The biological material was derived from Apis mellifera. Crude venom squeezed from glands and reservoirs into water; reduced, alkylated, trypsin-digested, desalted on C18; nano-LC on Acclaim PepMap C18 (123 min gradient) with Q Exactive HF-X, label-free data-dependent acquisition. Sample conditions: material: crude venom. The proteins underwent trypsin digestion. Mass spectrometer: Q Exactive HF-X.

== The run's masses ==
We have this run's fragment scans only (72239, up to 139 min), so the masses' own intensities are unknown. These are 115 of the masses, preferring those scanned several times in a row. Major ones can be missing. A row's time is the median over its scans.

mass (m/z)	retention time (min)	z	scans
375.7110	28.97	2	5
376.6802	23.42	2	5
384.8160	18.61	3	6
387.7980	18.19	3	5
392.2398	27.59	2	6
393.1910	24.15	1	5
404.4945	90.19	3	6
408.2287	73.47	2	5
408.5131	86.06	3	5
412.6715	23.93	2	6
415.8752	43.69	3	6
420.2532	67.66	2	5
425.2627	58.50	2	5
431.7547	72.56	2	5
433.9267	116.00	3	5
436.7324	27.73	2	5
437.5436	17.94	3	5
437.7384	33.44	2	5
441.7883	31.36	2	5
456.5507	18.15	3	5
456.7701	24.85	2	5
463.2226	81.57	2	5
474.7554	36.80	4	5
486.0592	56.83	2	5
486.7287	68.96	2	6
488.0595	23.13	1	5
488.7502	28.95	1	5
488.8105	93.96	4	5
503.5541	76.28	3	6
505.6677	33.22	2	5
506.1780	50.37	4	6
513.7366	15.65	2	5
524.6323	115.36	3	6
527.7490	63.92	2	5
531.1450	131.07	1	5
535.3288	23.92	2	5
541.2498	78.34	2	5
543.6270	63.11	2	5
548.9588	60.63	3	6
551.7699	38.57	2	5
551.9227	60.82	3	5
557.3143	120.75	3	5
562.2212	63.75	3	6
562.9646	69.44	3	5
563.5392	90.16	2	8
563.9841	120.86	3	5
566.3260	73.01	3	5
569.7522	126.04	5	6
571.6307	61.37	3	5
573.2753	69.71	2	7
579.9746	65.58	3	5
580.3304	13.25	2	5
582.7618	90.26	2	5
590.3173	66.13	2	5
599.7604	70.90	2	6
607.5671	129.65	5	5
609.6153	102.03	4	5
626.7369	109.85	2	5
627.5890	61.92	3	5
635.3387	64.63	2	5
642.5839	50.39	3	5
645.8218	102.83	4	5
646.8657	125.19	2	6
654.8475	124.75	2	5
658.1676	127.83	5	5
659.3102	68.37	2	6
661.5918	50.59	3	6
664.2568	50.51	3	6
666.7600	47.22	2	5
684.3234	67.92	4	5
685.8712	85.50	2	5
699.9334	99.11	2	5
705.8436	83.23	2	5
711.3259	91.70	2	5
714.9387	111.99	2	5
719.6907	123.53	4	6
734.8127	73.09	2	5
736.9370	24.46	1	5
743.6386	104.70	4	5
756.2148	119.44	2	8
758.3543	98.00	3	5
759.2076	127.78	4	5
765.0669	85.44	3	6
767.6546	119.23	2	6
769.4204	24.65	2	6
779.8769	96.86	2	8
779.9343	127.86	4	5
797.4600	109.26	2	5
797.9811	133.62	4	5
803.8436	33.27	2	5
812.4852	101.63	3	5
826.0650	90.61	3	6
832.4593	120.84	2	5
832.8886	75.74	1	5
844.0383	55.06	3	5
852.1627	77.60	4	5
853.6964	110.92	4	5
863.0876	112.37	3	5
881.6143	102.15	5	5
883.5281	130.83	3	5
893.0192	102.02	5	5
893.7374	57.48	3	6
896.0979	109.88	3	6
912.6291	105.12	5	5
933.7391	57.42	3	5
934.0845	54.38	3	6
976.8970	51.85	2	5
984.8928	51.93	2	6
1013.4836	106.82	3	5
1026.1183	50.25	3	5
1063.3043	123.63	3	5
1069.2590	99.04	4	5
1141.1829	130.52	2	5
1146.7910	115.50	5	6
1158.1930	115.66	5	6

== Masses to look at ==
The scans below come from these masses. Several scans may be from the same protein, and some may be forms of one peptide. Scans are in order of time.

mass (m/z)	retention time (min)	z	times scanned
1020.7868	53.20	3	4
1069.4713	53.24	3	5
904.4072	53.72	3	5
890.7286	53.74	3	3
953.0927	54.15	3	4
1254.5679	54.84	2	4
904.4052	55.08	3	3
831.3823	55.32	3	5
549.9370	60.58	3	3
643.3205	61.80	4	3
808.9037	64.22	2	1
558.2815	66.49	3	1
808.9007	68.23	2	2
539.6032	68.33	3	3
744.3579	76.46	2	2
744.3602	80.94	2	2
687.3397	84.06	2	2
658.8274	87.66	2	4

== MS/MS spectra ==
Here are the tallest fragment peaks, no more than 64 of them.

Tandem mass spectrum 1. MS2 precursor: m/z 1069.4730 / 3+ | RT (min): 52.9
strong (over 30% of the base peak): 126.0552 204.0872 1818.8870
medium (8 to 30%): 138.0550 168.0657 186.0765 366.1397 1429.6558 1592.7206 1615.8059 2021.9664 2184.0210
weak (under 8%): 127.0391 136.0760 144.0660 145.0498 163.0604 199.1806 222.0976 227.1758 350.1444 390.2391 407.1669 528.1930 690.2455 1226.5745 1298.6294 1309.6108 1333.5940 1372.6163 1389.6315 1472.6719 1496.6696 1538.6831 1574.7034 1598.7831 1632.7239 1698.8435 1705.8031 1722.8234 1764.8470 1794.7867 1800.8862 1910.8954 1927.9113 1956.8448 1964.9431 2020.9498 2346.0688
Assigned peaks:
1226.5745 y(11)
1389.6315 y(12) +Y
227.1758 b(2) +II
390.2391 b(3) +Y
1298.6294 b(11)
1372.6163 y(12)-NH3
199.1806 a(2)
138.0550 oxonium HexNAc fragment
144.0660 oxonium HexNAc fragment
168.0657 oxonium HexNAc-2H2O
186.0765 oxonium HexNAc-H2O
204.0872 oxonium HexNAc
366.1397 oxonium HexHexNAc
528.1930 oxonium Hex2HexNAc
1615.8059 Y0
1818.8870 Y1
1964.9431 Y1+Fuc
2021.9664 Y2
2184.0210 Y3
2346.0688 Y4
136.0760 Y immonium
Putative peptide: IIYPGTLWC(cam)GHGNK, glycosylated (about 1591 Da of glycan, composition uncertain)
ID confidence: fairly high
From: Phospholipase A2 (P00630)

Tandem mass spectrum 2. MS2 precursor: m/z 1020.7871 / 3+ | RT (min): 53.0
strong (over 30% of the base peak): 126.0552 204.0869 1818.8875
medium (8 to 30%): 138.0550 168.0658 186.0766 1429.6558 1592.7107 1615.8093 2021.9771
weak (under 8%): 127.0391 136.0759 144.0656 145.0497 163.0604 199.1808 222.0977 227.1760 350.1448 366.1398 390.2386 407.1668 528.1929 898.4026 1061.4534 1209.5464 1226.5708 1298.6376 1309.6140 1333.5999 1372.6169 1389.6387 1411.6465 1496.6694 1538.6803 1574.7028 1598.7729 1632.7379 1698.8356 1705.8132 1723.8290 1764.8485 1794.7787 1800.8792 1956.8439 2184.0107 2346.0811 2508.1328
Assigned peaks:
1226.5708 y(11)
1389.6387 y(12) +Y
227.1760 b(2) +II
390.2386 b(3) +Y
1298.6376 b(11)
1209.5464 y(11)-NH3
1372.6169 y(12)-NH3
199.1808 a(2)
138.0550 oxonium HexNAc fragment
144.0656 oxonium HexNAc fragment
168.0658 oxonium HexNAc-2H2O
186.0766 oxonium HexNAc-H2O
204.0869 oxonium HexNAc
366.1398 oxonium HexHexNAc
528.1929 oxonium Hex2HexNAc
1615.8093 Y0
1818.8875 Y1
2021.9771 Y2
2184.0107 Y3
2346.0811 Y4
2508.1328 Y5
136.0759 Y immonium
Putative peptide: IIYPGTLWC(cam)GHGNK carrying about 1445 Da of N-glycan of unsettled composition
ID confidence: fairly high
From: Phospholipase A2 (P00630)

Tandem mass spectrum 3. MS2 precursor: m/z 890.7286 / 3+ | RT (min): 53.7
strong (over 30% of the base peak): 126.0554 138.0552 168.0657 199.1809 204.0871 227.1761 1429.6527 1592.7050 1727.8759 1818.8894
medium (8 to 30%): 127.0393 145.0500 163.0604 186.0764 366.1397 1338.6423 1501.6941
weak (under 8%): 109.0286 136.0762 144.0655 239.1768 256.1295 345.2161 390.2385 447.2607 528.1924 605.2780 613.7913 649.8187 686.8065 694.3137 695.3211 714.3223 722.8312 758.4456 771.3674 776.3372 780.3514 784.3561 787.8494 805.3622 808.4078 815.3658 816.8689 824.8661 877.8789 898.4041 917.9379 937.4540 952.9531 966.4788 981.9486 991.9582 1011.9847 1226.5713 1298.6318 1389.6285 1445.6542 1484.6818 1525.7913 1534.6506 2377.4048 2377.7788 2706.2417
Assigned peaks:
1226.5713 y(11)
613.7913 y(11)^2
1389.6285 y(12) +Y
695.3211 y(12)^2
227.1761 b(2) +II
390.2385 b(3) +Y
758.4456 b(7)
1298.6318 b(11)
649.8187 b(11)^2
605.2780 y(11)-NH3^2
686.8065 y(12)-NH3^2
199.1809 a(2)
138.0552 oxonium HexNAc fragment
144.0655 oxonium HexNAc fragment
168.0657 oxonium HexNAc-2H2O
186.0764 oxonium HexNAc-H2O
204.0871 oxonium HexNAc
366.1397 oxonium HexHexNAc
528.1924 oxonium Hex2HexNAc
808.4078 Y0^2
1818.8894 Y1
256.1295 PGT internal
136.0762 Y immonium
Putative peptide: IIYPGTLWC(cam)GHGN(HexNAc2Hex4)K
ID confidence: fairly high
From: Phospholipase A2 (P00630)

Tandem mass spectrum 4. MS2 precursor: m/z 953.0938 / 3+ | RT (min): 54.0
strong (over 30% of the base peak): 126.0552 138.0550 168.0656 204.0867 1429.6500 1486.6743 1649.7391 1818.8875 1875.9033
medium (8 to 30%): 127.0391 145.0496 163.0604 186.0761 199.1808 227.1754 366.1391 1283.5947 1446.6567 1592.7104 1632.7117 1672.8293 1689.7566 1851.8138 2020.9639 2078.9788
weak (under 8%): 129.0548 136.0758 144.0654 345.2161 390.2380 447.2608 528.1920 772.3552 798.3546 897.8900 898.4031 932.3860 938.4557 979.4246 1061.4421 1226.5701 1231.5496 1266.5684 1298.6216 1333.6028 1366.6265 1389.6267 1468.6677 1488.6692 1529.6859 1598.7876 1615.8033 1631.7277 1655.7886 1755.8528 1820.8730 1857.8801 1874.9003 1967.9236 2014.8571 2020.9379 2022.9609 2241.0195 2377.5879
Assigned peaks:
1226.5701 y(11)
1389.6267 y(12) +Y
227.1754 b(2) +II
390.2380 b(3) +Y
1298.6216 b(11)
199.1808 a(2)
138.0550 oxonium HexNAc fragment
144.0654 oxonium HexNAc fragment
168.0656 oxonium HexNAc-2H2O
186.0761 oxonium HexNAc-H2O
204.0867 oxonium HexNAc
366.1391 oxonium HexHexNAc
528.1920 oxonium Hex2HexNAc
1615.8033 Y0
1818.8875 Y1
136.0758 Y immonium
Putative peptide: IIYPGTLWC(cam)GHGN(HexNAc3Hex3Fuc1)K
ID confidence: fairly high
From: Phospholipase A2 (P00630)

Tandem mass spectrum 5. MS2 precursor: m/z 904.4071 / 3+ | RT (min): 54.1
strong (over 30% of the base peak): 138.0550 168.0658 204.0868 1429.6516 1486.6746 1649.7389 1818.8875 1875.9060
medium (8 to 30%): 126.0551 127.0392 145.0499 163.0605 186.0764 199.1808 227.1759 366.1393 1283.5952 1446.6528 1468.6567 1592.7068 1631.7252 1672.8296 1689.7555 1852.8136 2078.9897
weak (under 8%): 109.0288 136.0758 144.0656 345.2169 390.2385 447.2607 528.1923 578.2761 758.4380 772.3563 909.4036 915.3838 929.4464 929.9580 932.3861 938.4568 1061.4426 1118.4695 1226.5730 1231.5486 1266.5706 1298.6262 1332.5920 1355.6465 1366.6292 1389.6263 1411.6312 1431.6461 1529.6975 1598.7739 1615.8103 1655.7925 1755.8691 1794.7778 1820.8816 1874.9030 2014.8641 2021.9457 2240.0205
Assigned peaks:
1226.5730 y(11)
1389.6263 y(12) +Y
227.1759 b(2) +II
390.2385 b(3) +Y
758.4380 b(7)
1298.6262 b(11)
1355.6465 b(12) +G
199.1808 a(2)
138.0550 oxonium HexNAc fragment
144.0656 oxonium HexNAc fragment
168.0658 oxonium HexNAc-2H2O
186.0764 oxonium HexNAc-H2O
204.0868 oxonium HexNAc
366.1393 oxonium HexHexNAc
528.1923 oxonium Hex2HexNAc
1615.8103 Y0
1818.8875 Y1
2021.9457 Y2
136.0758 Y immonium
Putative peptide: IIYPGTLWC(cam)GHGN(HexNAc3Hex3)K
ID confidence: fairly high
From: Phospholipase A2 (P00630)

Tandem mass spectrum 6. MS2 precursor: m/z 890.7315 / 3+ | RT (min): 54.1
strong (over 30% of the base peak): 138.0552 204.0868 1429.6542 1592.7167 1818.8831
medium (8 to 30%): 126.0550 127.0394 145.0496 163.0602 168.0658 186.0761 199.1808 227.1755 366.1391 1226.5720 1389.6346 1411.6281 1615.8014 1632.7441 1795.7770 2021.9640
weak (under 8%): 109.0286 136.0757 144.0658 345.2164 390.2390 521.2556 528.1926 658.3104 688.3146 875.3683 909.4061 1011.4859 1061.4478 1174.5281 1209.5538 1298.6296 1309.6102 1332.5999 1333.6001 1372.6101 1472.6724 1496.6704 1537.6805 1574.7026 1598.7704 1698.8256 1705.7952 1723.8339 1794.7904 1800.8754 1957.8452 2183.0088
Assigned peaks:
1226.5720 y(11)
1389.6346 y(12) +Y
227.1755 b(2) +II
390.2390 b(3) +Y
1298.6296 b(11)
1209.5538 y(11)-NH3
1372.6101 y(12)-NH3
199.1808 a(2)
138.0552 oxonium HexNAc fragment
144.0658 oxonium HexNAc fragment
168.0658 oxonium HexNAc-2H2O
186.0761 oxonium HexNAc-H2O
204.0868 oxonium HexNAc
366.1391 oxonium HexHexNAc
528.1926 oxonium Hex2HexNAc
1011.4859 Y2^2
1615.8014 Y0
1818.8831 Y1
2021.9640 Y2
136.0757 Y immonium
Putative peptide: IIYPGTLWC(cam)GHGN(HexNAc2Hex4)K
ID confidence: fairly high
From: Phospholipase A2 (P00630)

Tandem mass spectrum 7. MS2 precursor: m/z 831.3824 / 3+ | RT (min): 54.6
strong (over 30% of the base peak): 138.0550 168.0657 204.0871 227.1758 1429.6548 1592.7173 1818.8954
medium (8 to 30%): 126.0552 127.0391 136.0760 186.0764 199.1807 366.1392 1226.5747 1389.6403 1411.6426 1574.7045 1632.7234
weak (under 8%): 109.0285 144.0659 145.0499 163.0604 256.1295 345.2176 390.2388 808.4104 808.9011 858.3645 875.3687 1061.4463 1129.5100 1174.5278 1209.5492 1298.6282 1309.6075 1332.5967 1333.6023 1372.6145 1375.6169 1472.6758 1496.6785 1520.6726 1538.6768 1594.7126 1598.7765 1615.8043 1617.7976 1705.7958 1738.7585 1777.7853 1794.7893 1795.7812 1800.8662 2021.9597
Assigned peaks:
858.3645 y(7)
1129.5100 y(10) +GTL
1226.5747 y(11) +P
1389.6403 y(12) +Y
227.1758 b(2) +II
390.2388 b(3) +Y
1298.6282 b(11)
1209.5492 y(11)-NH3
1372.6145 y(12)-NH3
199.1807 a(2)
138.0550 oxonium HexNAc fragment
144.0659 oxonium HexNAc fragment
168.0657 oxonium HexNAc-2H2O
186.0764 oxonium HexNAc-H2O
204.0871 oxonium HexNAc
366.1392 oxonium HexHexNAc
808.4104 Y0^2
1615.8043 Y0
1818.8954 Y1
2021.9597 Y2
256.1295 PGT internal
136.0760 Y immonium
Putative peptide: IIYPGTLWC(cam)GHGNK plus an N-glycan near 876 Da; its composition is open
ID confidence: fairly high
From: Phospholipase A2 (P00630)

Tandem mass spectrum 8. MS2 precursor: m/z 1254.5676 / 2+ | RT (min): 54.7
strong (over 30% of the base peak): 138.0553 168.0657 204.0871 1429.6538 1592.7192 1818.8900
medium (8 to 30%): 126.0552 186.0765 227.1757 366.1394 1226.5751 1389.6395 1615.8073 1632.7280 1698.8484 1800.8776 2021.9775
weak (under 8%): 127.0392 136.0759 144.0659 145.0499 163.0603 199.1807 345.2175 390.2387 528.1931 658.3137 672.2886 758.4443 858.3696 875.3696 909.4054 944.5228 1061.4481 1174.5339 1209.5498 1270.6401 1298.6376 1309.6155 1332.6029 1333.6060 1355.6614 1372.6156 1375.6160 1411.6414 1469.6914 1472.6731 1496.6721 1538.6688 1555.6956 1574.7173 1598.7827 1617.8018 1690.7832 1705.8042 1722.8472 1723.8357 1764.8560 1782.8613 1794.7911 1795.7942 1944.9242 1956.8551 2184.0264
Assigned peaks:
672.2886 y(6)
858.3696 y(7) +W
1226.5751 y(11)
1389.6395 y(12) +Y
227.1757 b(2) +II
390.2387 b(3) +Y
758.4443 b(7)
944.5228 b(8) +W
1298.6376 b(11) +C(cam)GH
1355.6614 b(12) +G
1469.6914 b(13) +N
1209.5498 y(11)-NH3
1372.6156 y(12)-NH3
199.1807 a(2)
1270.6401 a(11)
138.0553 oxonium HexNAc fragment
144.0659 oxonium HexNAc fragment
168.0657 oxonium HexNAc-2H2O
186.0765 oxonium HexNAc-H2O
204.0871 oxonium HexNAc
366.1394 oxonium HexHexNAc
528.1931 oxonium Hex2HexNAc
1615.8073 Y0
1818.8900 Y1
2021.9775 Y2
2184.0264 Y3
136.0759 Y immonium
Putative peptide: IIYPGTLWC(cam)GHGN(HexNAc2Hex3)K
ID confidence: fairly high
From: Phospholipase A2 (P00630)

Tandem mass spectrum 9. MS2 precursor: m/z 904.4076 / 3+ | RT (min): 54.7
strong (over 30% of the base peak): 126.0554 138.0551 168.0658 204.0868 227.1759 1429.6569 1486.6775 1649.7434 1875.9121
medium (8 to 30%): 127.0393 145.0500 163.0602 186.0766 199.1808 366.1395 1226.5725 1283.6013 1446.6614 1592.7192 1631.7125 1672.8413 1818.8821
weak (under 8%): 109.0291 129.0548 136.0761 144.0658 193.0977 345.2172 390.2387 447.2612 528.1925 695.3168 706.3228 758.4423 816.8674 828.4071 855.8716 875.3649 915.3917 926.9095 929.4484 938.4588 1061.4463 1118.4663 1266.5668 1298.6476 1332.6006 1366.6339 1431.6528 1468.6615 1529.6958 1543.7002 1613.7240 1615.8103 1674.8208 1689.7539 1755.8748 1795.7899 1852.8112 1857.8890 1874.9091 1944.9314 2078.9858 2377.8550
Assigned peaks:
1226.5725 y(11)
695.3168 y(12)^2 +Y
227.1759 b(2) +II
390.2387 b(3) +Y
758.4423 b(7)
1298.6476 b(11)
199.1808 a(2)
138.0551 oxonium HexNAc fragment
144.0658 oxonium HexNAc fragment
168.0658 oxonium HexNAc-2H2O
186.0766 oxonium HexNAc-H2O
204.0868 oxonium HexNAc
366.1395 oxonium HexHexNAc
528.1925 oxonium Hex2HexNAc
1615.8103 Y0
1818.8821 Y1
136.0761 Y immonium
Putative peptide: IIYPGTLWC(cam)GHGN(HexNAc3Hex3)K
ID confidence: fairly high
From: Phospholipase A2 (P00630)

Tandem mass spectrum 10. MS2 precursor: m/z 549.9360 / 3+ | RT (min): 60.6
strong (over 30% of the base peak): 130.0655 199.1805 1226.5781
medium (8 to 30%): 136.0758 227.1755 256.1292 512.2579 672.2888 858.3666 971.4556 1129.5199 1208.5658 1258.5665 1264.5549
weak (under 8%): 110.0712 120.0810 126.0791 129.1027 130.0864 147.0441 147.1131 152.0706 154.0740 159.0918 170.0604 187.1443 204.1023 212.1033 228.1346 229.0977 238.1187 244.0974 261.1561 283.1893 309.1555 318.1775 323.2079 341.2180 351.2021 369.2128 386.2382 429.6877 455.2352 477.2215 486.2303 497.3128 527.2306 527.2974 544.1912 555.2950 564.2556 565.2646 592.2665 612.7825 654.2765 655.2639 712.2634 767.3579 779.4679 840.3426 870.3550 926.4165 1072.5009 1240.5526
Assigned peaks: none made
Putative peptide: not identified

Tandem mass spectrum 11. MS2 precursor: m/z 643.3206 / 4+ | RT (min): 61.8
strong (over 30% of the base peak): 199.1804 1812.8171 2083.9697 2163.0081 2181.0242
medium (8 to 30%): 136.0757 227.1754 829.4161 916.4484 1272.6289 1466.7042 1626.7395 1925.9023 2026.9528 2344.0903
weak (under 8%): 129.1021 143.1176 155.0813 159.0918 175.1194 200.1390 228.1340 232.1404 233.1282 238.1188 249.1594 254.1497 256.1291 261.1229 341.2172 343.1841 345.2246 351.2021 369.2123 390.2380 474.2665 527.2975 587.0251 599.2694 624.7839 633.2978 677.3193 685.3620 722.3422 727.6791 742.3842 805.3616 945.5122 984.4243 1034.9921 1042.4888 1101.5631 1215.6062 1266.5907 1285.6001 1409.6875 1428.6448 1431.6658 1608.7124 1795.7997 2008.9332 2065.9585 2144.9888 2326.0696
Assigned peaks:
175.1194 y(1) +R
232.1404 y(2) +G
345.2246 y(3) +L
474.2665 y(4) +E
685.3620 y(6) +PN
343.1841 y(6)^2
742.3842 y(7) +G
829.4161 y(8) +S
916.4484 y(9) +S
1101.5631 y(10) +K(cam)
1215.6062 y(11) +N
1272.6289 y(12) +G
1409.6875 y(13) +H
1466.7042 y(14) +G
1626.7395 y(15) +C(cam)
1812.8171 y(16) +W
1925.9023 y(17) +L
2026.9528 y(18) +T
2083.9697 y(19) +G
1042.4888 y(19)^2
2181.0242 y(20) +P
727.6791 y(20)^3
2344.0903 y(21) +Y
227.1754 b(2) +II
390.2380 b(3) +Y
805.3616 y(15)-NH3^2
1795.7997 y(16)-NH3
2008.9332 y(18)-H2O
2065.9585 y(19)-H2O
2163.0081 y(20)-H2O
2326.0696 y(21)-H2O
199.1804 a(2)
155.0813 PG internal
233.1282 YP-CO internal
238.1188 PGT-H2O internal
256.1291 PGT internal
261.1229 YP internal
369.2123 PGTL internal
136.0757 Y immonium
159.0918 W immonium
Putative peptide: IIYPGTLWC(cam)GHGNK(cam)SSGPNELGR
ID confidence: fairly high
From: Phospholipase A2 (P00630)

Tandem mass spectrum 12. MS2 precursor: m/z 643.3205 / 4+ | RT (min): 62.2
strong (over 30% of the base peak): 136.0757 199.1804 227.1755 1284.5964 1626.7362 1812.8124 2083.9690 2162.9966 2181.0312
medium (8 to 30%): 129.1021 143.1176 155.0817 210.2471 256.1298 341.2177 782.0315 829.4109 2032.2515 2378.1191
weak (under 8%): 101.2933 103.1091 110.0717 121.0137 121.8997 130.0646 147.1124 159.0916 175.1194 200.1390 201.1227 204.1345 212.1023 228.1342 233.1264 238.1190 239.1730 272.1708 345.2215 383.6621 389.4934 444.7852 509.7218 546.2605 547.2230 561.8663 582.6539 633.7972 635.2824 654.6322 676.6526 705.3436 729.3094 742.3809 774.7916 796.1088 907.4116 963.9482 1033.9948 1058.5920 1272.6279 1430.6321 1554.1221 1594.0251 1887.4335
Same precursor as scan 11 and at about the same time. Recurring here: that scan's y(3), y(7), y(8), y(12), y(15), y(16), y(19) and y(20).
Assigned peaks:
175.1194 y(1) +R
345.2215 y(3) +LG
742.3809 y(7)
829.4109 y(8) +S
1272.6279 y(12)
705.3436 y(13)^2 +H
1626.7362 y(15) +C(cam)G
1812.8124 y(16) +W
2083.9690 y(19) +GTL
2181.0312 y(20) +P
782.0315 y(21)^3 +Y
227.1755 b(2) +II
2162.9966 y(20)-H2O
2378.1191 b(22)-H2O
199.1804 a(2)
155.0817 PG internal
212.1023 PN internal
238.1190 PGT-H2O internal
256.1298 PGT internal
110.0717 H immonium
136.0757 Y immonium
159.0916 W immonium
Putative peptide: IIYPGTLWC(cam)GHGNK(cam)SSGPNELGR
ID confidence: low
Other possibilities: IIYPGTLWC(cam)GH(cam)GNKSSGPNELGR, very low
From: Phospholipase A2 (P00630), if the peptide is right

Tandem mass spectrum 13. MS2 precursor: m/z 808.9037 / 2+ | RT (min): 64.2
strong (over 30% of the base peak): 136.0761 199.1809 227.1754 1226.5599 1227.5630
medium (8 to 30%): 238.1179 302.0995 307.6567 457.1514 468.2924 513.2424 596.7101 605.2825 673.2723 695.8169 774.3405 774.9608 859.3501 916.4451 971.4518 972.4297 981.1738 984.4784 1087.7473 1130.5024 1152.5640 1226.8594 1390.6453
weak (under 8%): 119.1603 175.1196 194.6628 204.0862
Compared with scan 11, the neutral mass is about 953.46 Da lighter. Recurring here: that scan's b(2). Shifted by that mass: that scan's y(14) to 513.2424 (y(5) here), y(15) to 673.2723 (y(6) here), y(16) to 859.3501 (y(7) here), y(17) to 972.4297 (y(8) here), y(19) to 1130.5024 (y(10) here).
Assigned peaks:
513.2424 y(5)
673.2723 y(6) +C(cam)
859.3501 y(7) +W
972.4297 y(8) +L
1130.5024 y(10) +GT
1227.5630 y(11) +P
695.8169 y(12)^2 +Y
227.1754 b(2) +II
605.2825 y(11)-H2O^2
199.1809 a(2)
136.0761 Y immonium
Putative peptide: IIYPGTLWC(cam)GHGN(deam)K
ID confidence: medium
From: Phospholipase A2 (P00630), if the peptide is right

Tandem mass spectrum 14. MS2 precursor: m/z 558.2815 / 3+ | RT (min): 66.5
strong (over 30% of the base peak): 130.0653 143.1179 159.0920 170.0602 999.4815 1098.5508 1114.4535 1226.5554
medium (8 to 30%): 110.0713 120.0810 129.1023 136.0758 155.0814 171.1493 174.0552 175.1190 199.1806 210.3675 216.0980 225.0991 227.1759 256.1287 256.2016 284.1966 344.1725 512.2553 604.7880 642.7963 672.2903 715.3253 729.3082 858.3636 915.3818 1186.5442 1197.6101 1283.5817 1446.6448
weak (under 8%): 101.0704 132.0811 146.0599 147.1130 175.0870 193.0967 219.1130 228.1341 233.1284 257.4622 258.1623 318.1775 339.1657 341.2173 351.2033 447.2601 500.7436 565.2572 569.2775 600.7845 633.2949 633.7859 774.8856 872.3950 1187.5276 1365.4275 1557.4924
Against scan 11, this peptide measures about 897.43 Da lighter. Recurring here: scan 11's b(2). Moved by the same mass: that scan's y(11) to 318.1775 (y(3) here), y(13) to 512.2553 (y(4) here), y(14) to 569.2775 (y(5) here), y(15) to 729.3082 (y(6) here), y(16) to 915.3818 (y(7) here).
Assigned peaks:
147.1130 y(1) +K
318.1775 y(3) +GN
512.2553 y(4) +H(cam)
569.2775 y(5) +G
729.3082 y(6) +C(cam)
915.3818 y(7) +W
565.2572 y(9)^2 +TL
1186.5442 y(10) +G
1283.5817 y(11) +P
1446.6448 y(12) +Y
227.1759 b(2) +II
129.1023 y(1)-H2O
633.2949 y(11)-H2O^2
633.7859 y(11)-NH3^2
715.3253 y(12)-NH3^2
199.1806 a(2)
256.1287 PGT internal
110.0713 H immonium
136.0758 Y immonium
159.0920 W immonium
Putative peptide: IIYPGTLWC(cam)GH(cam)GNK
ID confidence: low
Other possibilities: (cam)-IIYPGTLWC(cam)GHGNK, very low
From: Phospholipase A2 (P00630), if the peptide is right

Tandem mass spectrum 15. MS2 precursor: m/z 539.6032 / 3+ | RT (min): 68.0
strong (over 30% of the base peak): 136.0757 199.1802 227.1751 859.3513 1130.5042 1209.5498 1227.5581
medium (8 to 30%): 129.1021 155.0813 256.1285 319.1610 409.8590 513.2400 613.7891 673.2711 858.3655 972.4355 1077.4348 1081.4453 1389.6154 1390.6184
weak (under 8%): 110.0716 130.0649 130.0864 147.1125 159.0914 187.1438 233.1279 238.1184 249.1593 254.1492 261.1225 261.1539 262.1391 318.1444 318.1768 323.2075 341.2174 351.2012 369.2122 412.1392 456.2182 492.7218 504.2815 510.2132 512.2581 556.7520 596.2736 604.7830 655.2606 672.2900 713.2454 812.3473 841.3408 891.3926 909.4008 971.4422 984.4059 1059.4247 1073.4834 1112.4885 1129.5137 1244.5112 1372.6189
Compared with scan 11, the neutral mass is about 953.47 Da lighter. Shared peaks include that scan's b(2). Shifted by that mass: that scan's y(11) to 262.1391 (y(2) here), y(12) to 319.1610 (y(3) here), y(13) to 456.2182 (y(4) here), y(14) to 513.2400 (y(5) here), y(15) to 673.2711 (y(6) here).
Assigned peaks:
147.1125 y(1) +K
262.1391 y(2) +N(deam)
319.1610 y(3) +G
456.2182 y(4) +H
513.2400 y(5) +G
673.2711 y(6) +C(cam)
859.3513 y(7) +W
972.4355 y(8) +L
1073.4834 y(9) +T
1130.5042 y(10) +G
1227.5581 y(11) +P
409.8590 y(11)^3
1390.6184 y(12) +Y
227.1751 b(2) +II
129.1021 y(1)-H2O
130.0864 y(1)-NH3
1112.4885 y(10)-H2O
556.7520 y(10)-H2O^2
1209.5498 y(11)-H2O
1372.6189 y(12)-H2O
199.1802 a(2)
155.0813 PG internal
233.1279 YP-CO internal
238.1184 PGT-H2O internal
256.1285 PGT internal
261.1225 YP internal
318.1444 YPG internal
369.2122 PGTL internal
412.1392 C(cam)GHG internal
110.0716 H immonium
136.0757 Y immonium
159.0914 W immonium
Putative peptide: IIYPGTLWC(cam)GHGN(deam)K
ID confidence: fairly high
From: Phospholipase A2 (P00630)

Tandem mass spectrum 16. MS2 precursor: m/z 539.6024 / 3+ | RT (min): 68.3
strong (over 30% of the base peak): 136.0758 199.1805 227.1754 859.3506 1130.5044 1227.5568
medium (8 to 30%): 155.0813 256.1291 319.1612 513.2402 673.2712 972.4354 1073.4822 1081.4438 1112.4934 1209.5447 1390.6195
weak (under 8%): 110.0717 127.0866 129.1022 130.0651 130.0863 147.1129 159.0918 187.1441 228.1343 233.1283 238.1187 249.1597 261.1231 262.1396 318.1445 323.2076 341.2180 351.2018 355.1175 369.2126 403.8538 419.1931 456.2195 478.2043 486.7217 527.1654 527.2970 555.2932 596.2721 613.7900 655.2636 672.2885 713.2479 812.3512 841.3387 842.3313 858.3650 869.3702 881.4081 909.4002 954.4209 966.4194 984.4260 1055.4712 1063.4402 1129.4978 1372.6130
The same precursor as scan 15 and at about the same time. The peaks in common include scan 15's y(5), y(6), y(7), y(8), y(9), y(10), y(11) and y(12).
Assigned peaks:
147.1129 y(1) +K
262.1396 y(2) +N(deam)
319.1612 y(3) +G
456.2195 y(4) +H
513.2402 y(5) +G
673.2712 y(6) +C(cam)
859.3506 y(7) +W
972.4354 y(8) +L
486.7217 y(8)^2
1073.4822 y(9) +T
1130.5044 y(10) +G
1227.5568 y(11) +P
1390.6195 y(12) +Y
227.1754 b(2) +II
129.1022 y(1)-H2O
130.0863 y(1)-NH3
842.3313 y(7)-NH3
478.2043 y(8)-NH3^2
1055.4712 y(9)-H2O
1112.4934 y(10)-H2O
1209.5447 y(11)-H2O
1372.6130 y(12)-H2O
199.1805 a(2)
127.0866 PG-CO internal
155.0813 PG internal
233.1283 YP-CO internal
238.1187 PGT-H2O internal
256.1291 PGT internal
261.1231 YP internal
318.1445 YPG internal
355.1175 C(cam)GH internal
369.2126 PGTL internal
419.1931 YPGT internal
555.2932 PGTLW internal
110.0717 H immonium
136.0758 Y immonium
159.0918 W immonium
Putative peptide: IIYPGTLWC(cam)GHGN(deam)K
ID confidence: high
From: Phospholipase A2 (P00630)

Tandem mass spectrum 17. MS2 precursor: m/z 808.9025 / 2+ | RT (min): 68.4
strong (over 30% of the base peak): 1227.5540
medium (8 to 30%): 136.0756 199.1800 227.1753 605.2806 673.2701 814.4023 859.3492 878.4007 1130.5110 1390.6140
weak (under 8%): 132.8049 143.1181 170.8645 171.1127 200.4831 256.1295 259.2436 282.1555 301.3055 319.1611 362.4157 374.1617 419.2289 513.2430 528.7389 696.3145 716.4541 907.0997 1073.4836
The same neutral mass as scan 15, in a different charge state and at about the same time. The peaks in common include that scan's y(3), y(5), y(6), y(7), y(9), y(10), y(11) and y(12).
Assigned peaks:
319.1611 y(3) +GN(deam)K
513.2430 y(5) +GH
673.2701 y(6) +C(cam)
859.3492 y(7) +W
1073.4836 y(9) +TL
1130.5110 y(10) +G
1227.5540 y(11) +P
1390.6140 y(12) +Y
227.1753 b(2) +II
528.7389 y(9)-NH3^2
605.2806 y(11)-H2O^2
199.1800 a(2)
256.1295 PGT internal
136.0756 Y immonium
Putative peptide: IIYPGTLWC(cam)GHGN(deam)K
ID confidence: fairly high
From: Phospholipase A2 (P00630)

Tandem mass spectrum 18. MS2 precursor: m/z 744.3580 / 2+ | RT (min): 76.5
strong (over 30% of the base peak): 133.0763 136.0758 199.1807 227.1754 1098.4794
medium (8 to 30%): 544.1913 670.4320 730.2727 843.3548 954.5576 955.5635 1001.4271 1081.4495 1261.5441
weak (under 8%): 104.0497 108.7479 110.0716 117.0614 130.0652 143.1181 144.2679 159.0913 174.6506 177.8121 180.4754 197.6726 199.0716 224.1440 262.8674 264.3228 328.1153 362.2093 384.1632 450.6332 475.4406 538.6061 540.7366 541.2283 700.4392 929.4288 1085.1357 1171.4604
Relative to scan 11, the neutral mass is about 1082.55 Da lighter. Recurring here: that scan's b(2). Shifted by that mass: scan 11's y(15) to 544.1913 (y(5) here), y(16) to 730.2727 (y(6) here), y(17) to 843.3548 (y(7) here), y(19) to 1001.4271 (y(9) here), y(20) to 1098.4794 (y(10) here).
Assigned peaks:
384.1632 y(4)
544.1913 y(5) +C(cam)
730.2727 y(6) +W
843.3548 y(7) +L
1001.4271 y(9) +GT
1098.4794 y(10) +P
1261.5441 y(11) +Y
227.1754 b(2) +II
1081.4495 y(10)-NH3
540.7366 y(10)-H2O^2
541.2283 y(10)-NH3^2
199.1807 a(2)
110.0716 H immonium
136.0758 Y immonium
159.0913 W immonium
Putative peptide: IIYPGTLWC(cam)GHGN
ID confidence: high
From: Phospholipase A2 (P00630)

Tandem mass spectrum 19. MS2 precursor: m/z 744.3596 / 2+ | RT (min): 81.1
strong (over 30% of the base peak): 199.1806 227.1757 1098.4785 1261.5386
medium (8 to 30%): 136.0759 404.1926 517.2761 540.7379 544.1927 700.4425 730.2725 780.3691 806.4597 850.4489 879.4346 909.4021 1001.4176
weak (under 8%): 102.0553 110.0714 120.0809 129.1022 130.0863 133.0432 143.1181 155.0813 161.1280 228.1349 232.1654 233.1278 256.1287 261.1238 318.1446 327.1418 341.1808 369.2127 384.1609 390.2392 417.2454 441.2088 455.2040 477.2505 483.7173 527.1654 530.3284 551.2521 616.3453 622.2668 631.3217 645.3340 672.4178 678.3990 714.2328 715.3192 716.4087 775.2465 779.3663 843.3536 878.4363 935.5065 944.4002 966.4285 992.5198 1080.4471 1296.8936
The same precursor as scan 18, but 5 min later. Shared peaks include scan 18's b(2), y(4), y(5), y(6), y(7), y(9), y(10) and y(11).
Assigned peaks:
327.1418 y(3) +HGN
384.1609 y(4) +G
544.1927 y(5) +C(cam)
730.2725 y(6) +W
843.3536 y(7) +L
944.4002 y(8) +T
1001.4176 y(9) +G
1098.4785 y(10) +P
1261.5386 y(11) +Y
227.1757 b(2) +II
390.2392 b(3) +Y
527.1654 y(5)-NH3
540.7379 y(10)-H2O^2
622.2668 y(11)-H2O^2
199.1806 a(2)
155.0813 PG internal
233.1278 YP-CO internal
256.1287 PGT internal
261.1238 YP internal
318.1446 YPG internal
369.2127 PGTL internal
715.3192 PGTLWC(cam) internal
110.0714 H immonium
133.0432 C(cam) immonium
136.0759 Y immonium
Putative peptide: IIYPGTLWC(cam)GHGN
ID confidence: high
From: Phospholipase A2 (P00630)

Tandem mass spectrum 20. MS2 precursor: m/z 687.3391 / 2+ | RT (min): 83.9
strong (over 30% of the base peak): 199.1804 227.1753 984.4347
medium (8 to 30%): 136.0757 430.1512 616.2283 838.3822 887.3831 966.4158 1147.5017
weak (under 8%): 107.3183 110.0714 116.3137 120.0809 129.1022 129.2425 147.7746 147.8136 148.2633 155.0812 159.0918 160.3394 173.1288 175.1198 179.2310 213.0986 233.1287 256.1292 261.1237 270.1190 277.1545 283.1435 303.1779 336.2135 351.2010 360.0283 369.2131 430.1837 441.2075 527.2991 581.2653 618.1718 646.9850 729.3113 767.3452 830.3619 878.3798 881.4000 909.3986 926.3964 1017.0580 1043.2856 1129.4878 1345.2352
Relative to scan 18, this peptide measures about 114.04 Da lighter. The peaks in common include that scan's b(2). Moved by the same mass: scan 18's y(4) to 270.1190 (y(3) here), y(5) to 430.1512 (y(4) here), y(6) to 616.2283 (y(5) here), y(7) to 729.3113 (y(6) here), y(9) to 887.3831 (y(8) here).
Assigned peaks:
213.0986 y(2) +HG
270.1190 y(3) +G
430.1512 y(4) +C(cam)
616.2283 y(5) +W
729.3113 y(6) +L
830.3619 y(7) +T
887.3831 y(8) +G
984.4347 y(9) +P
1147.5017 y(10) +Y
227.1753 b(2) +II
966.4158 y(9)-H2O
1129.4878 y(10)-H2O
199.1804 a(2)
155.0812 PG internal
233.1287 YP-CO internal
256.1292 PGT internal
261.1237 YP internal
277.1545 IY internal
369.2131 PGTL internal
110.0714 H immonium
136.0757 Y immonium
159.0918 W immonium
Putative peptide: IIYPGTLWC(cam)GHG
ID confidence: high
From: Phospholipase A2 (P00630)

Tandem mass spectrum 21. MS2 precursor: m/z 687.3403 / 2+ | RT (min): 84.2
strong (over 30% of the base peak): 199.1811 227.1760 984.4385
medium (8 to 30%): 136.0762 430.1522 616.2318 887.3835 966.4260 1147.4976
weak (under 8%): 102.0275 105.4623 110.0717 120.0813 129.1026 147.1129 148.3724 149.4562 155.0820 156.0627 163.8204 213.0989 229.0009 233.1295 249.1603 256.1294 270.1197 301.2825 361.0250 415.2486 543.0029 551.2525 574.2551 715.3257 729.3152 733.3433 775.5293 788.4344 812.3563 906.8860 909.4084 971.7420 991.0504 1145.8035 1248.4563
Same precursor as scan 20 and at about the same time. Recurring here: that scan's y(2), y(3), y(4), y(5), y(6), y(8), y(9) and y(10).
Assigned peaks:
213.0989 y(2) +HG
270.1197 y(3) +G
430.1522 y(4) +C(cam)
616.2318 y(5) +W
729.3152 y(6) +L
887.3835 y(8) +GT
984.4385 y(9) +P
1147.4976 y(10) +Y
574.2551 y(10)^2
227.1760 b(2) +II
812.3563 y(7)-H2O
966.4260 y(9)-H2O
199.1811 a(2)
155.0820 PG internal
256.1294 PGT internal
715.3257 PGTLWC(cam) internal
110.0717 H immonium
136.0762 Y immonium
Putative peptide: IIYPGTLWC(cam)GHG
ID confidence: high
From: Phospholipase A2 (P00630)

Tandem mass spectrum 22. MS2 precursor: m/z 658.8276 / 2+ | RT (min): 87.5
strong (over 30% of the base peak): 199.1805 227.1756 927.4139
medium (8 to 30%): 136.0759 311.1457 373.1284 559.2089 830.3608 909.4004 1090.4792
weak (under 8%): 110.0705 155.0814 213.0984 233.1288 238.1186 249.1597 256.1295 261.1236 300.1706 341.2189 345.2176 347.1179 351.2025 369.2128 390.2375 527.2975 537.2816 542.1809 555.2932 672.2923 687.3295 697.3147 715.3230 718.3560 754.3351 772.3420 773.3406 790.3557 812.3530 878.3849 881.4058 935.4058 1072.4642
Against scan 20, the neutral mass is about 57.02 Da lighter. Shared peaks include that scan's b(2). Moved by the same mass: scan 20's y(3) to 213.0984 (y(2) here), y(4) to 373.1284 (y(3) here), y(5) to 559.2089 (y(4) here), y(6) to 672.2923 (y(5) here), y(7) to 773.3406 (y(6) here).
Assigned peaks:
213.0984 y(2) +GH
373.1284 y(3) +C(cam)
559.2089 y(4) +W
672.2923 y(5) +L
773.3406 y(6) +T
830.3608 y(7) +G
927.4139 y(8) +P
1090.4792 y(9) +Y
227.1756 b(2) +II
390.2375 b(3) +Y
812.3530 y(7)-H2O
909.4004 y(8)-H2O
1072.4642 y(9)-H2O
199.1805 a(2)
155.0814 PG internal
233.1288 YP-CO internal
238.1186 PGT-H2O internal
256.1295 PGT internal
261.1236 YP internal
300.1706 LW internal
347.1179 WC(cam) internal
369.2128 PGTL internal
555.2932 PGTLW internal
715.3230 PGTLWC(cam) internal
110.0705 H immonium
136.0759 Y immonium
Putative peptide: IIYPGTLWC(cam)GH
ID confidence: high
From: Phospholipase A2 (P00630)

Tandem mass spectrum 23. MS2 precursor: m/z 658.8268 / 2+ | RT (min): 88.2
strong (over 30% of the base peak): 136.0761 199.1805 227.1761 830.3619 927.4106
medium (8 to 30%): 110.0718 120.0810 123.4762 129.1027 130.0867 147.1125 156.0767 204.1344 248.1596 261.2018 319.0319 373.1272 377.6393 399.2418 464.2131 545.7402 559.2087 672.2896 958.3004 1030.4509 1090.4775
The same precursor as scan 22. Shared peaks include scan 22's b(2), y(3), y(4), y(5), y(7), y(8) and y(9).
Assigned peaks:
156.0767 y(1) +H
373.1272 y(3) +C(cam)G
559.2087 y(4) +W
672.2896 y(5) +L
830.3619 y(7) +GT
927.4106 y(8) +P
464.2131 y(8)^2
1090.4775 y(9) +Y
545.7402 y(9)^2
227.1761 b(2) +II
199.1805 a(2)
110.0718 H immonium
136.0761 Y immonium
Putative peptide: IIYPGTLWC(cam)GH
ID confidence: high
From: Phospholipase A2 (P00630)

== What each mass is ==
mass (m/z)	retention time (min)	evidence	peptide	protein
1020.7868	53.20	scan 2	IIYPGTLWC(cam)GHGNK plus an N-glycan near 1445 Da; its composition is open	Phospholipase A2 (P00630)
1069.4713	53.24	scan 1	IIYPGTLWC(cam)GHGNK with an N-glycan of about 1591 Da, composition not settled	Phospholipase A2 (P00630)
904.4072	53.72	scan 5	IIYPGTLWC(cam)GHGN(HexNAc3Hex3)K	Phospholipase A2 (P00630)
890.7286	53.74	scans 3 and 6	IIYPGTLWC(cam)GHGN(HexNAc2Hex4)K	Phospholipase A2 (P00630)
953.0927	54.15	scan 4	IIYPGTLWC(cam)GHGN(HexNAc3Hex3Fuc1)K	Phospholipase A2 (P00630)
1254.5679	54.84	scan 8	IIYPGTLWC(cam)GHGN(HexNAc2Hex3)K	Phospholipase A2 (P00630)
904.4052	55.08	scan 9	IIYPGTLWC(cam)GHGN(HexNAc3Hex3)K	Phospholipase A2 (P00630)
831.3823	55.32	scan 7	IIYPGTLWC(cam)GHGNK plus an N-glycan near 876 Da; its composition is open	Phospholipase A2 (P00630)
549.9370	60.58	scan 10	not assigned	-
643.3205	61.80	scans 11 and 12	IIYPGTLWC(cam)GHGNK(cam)SSGPNELGR	Phospholipase A2 (P00630)
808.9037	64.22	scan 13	IIYPGTLWC(cam)GHGN(deam)K (uncertain)	Phospholipase A2 (P00630), if the peptide is right
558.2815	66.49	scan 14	IIYPGTLWC(cam)GH(cam)GNK (uncertain)	Phospholipase A2 (P00630), if the peptide is right
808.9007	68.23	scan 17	IIYPGTLWC(cam)GHGN(deam)K	Phospholipase A2 (P00630)
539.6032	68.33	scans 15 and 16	IIYPGTLWC(cam)GHGN(deam)K	Phospholipase A2 (P00630)
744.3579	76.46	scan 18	IIYPGTLWC(cam)GHGN	Phospholipase A2 (P00630)
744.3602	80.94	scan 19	IIYPGTLWC(cam)GHGN	Phospholipase A2 (P00630)
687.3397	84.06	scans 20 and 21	IIYPGTLWC(cam)GHG	Phospholipase A2 (P00630)
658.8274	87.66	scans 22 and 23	IIYPGTLWC(cam)GH	Phospholipase A2 (P00630)

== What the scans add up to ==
- Scans 1, 2, 3, 4, 5, 6, 7, 8, 9, 11, 15, 16, 17, 18, 19, 20, 21, 22 and 23: 5 peptides of Phospholipase A2 (P00630). These scans cover residues 34-56 of its 167 residues. Scans 12, 13 and 14 may belong here too.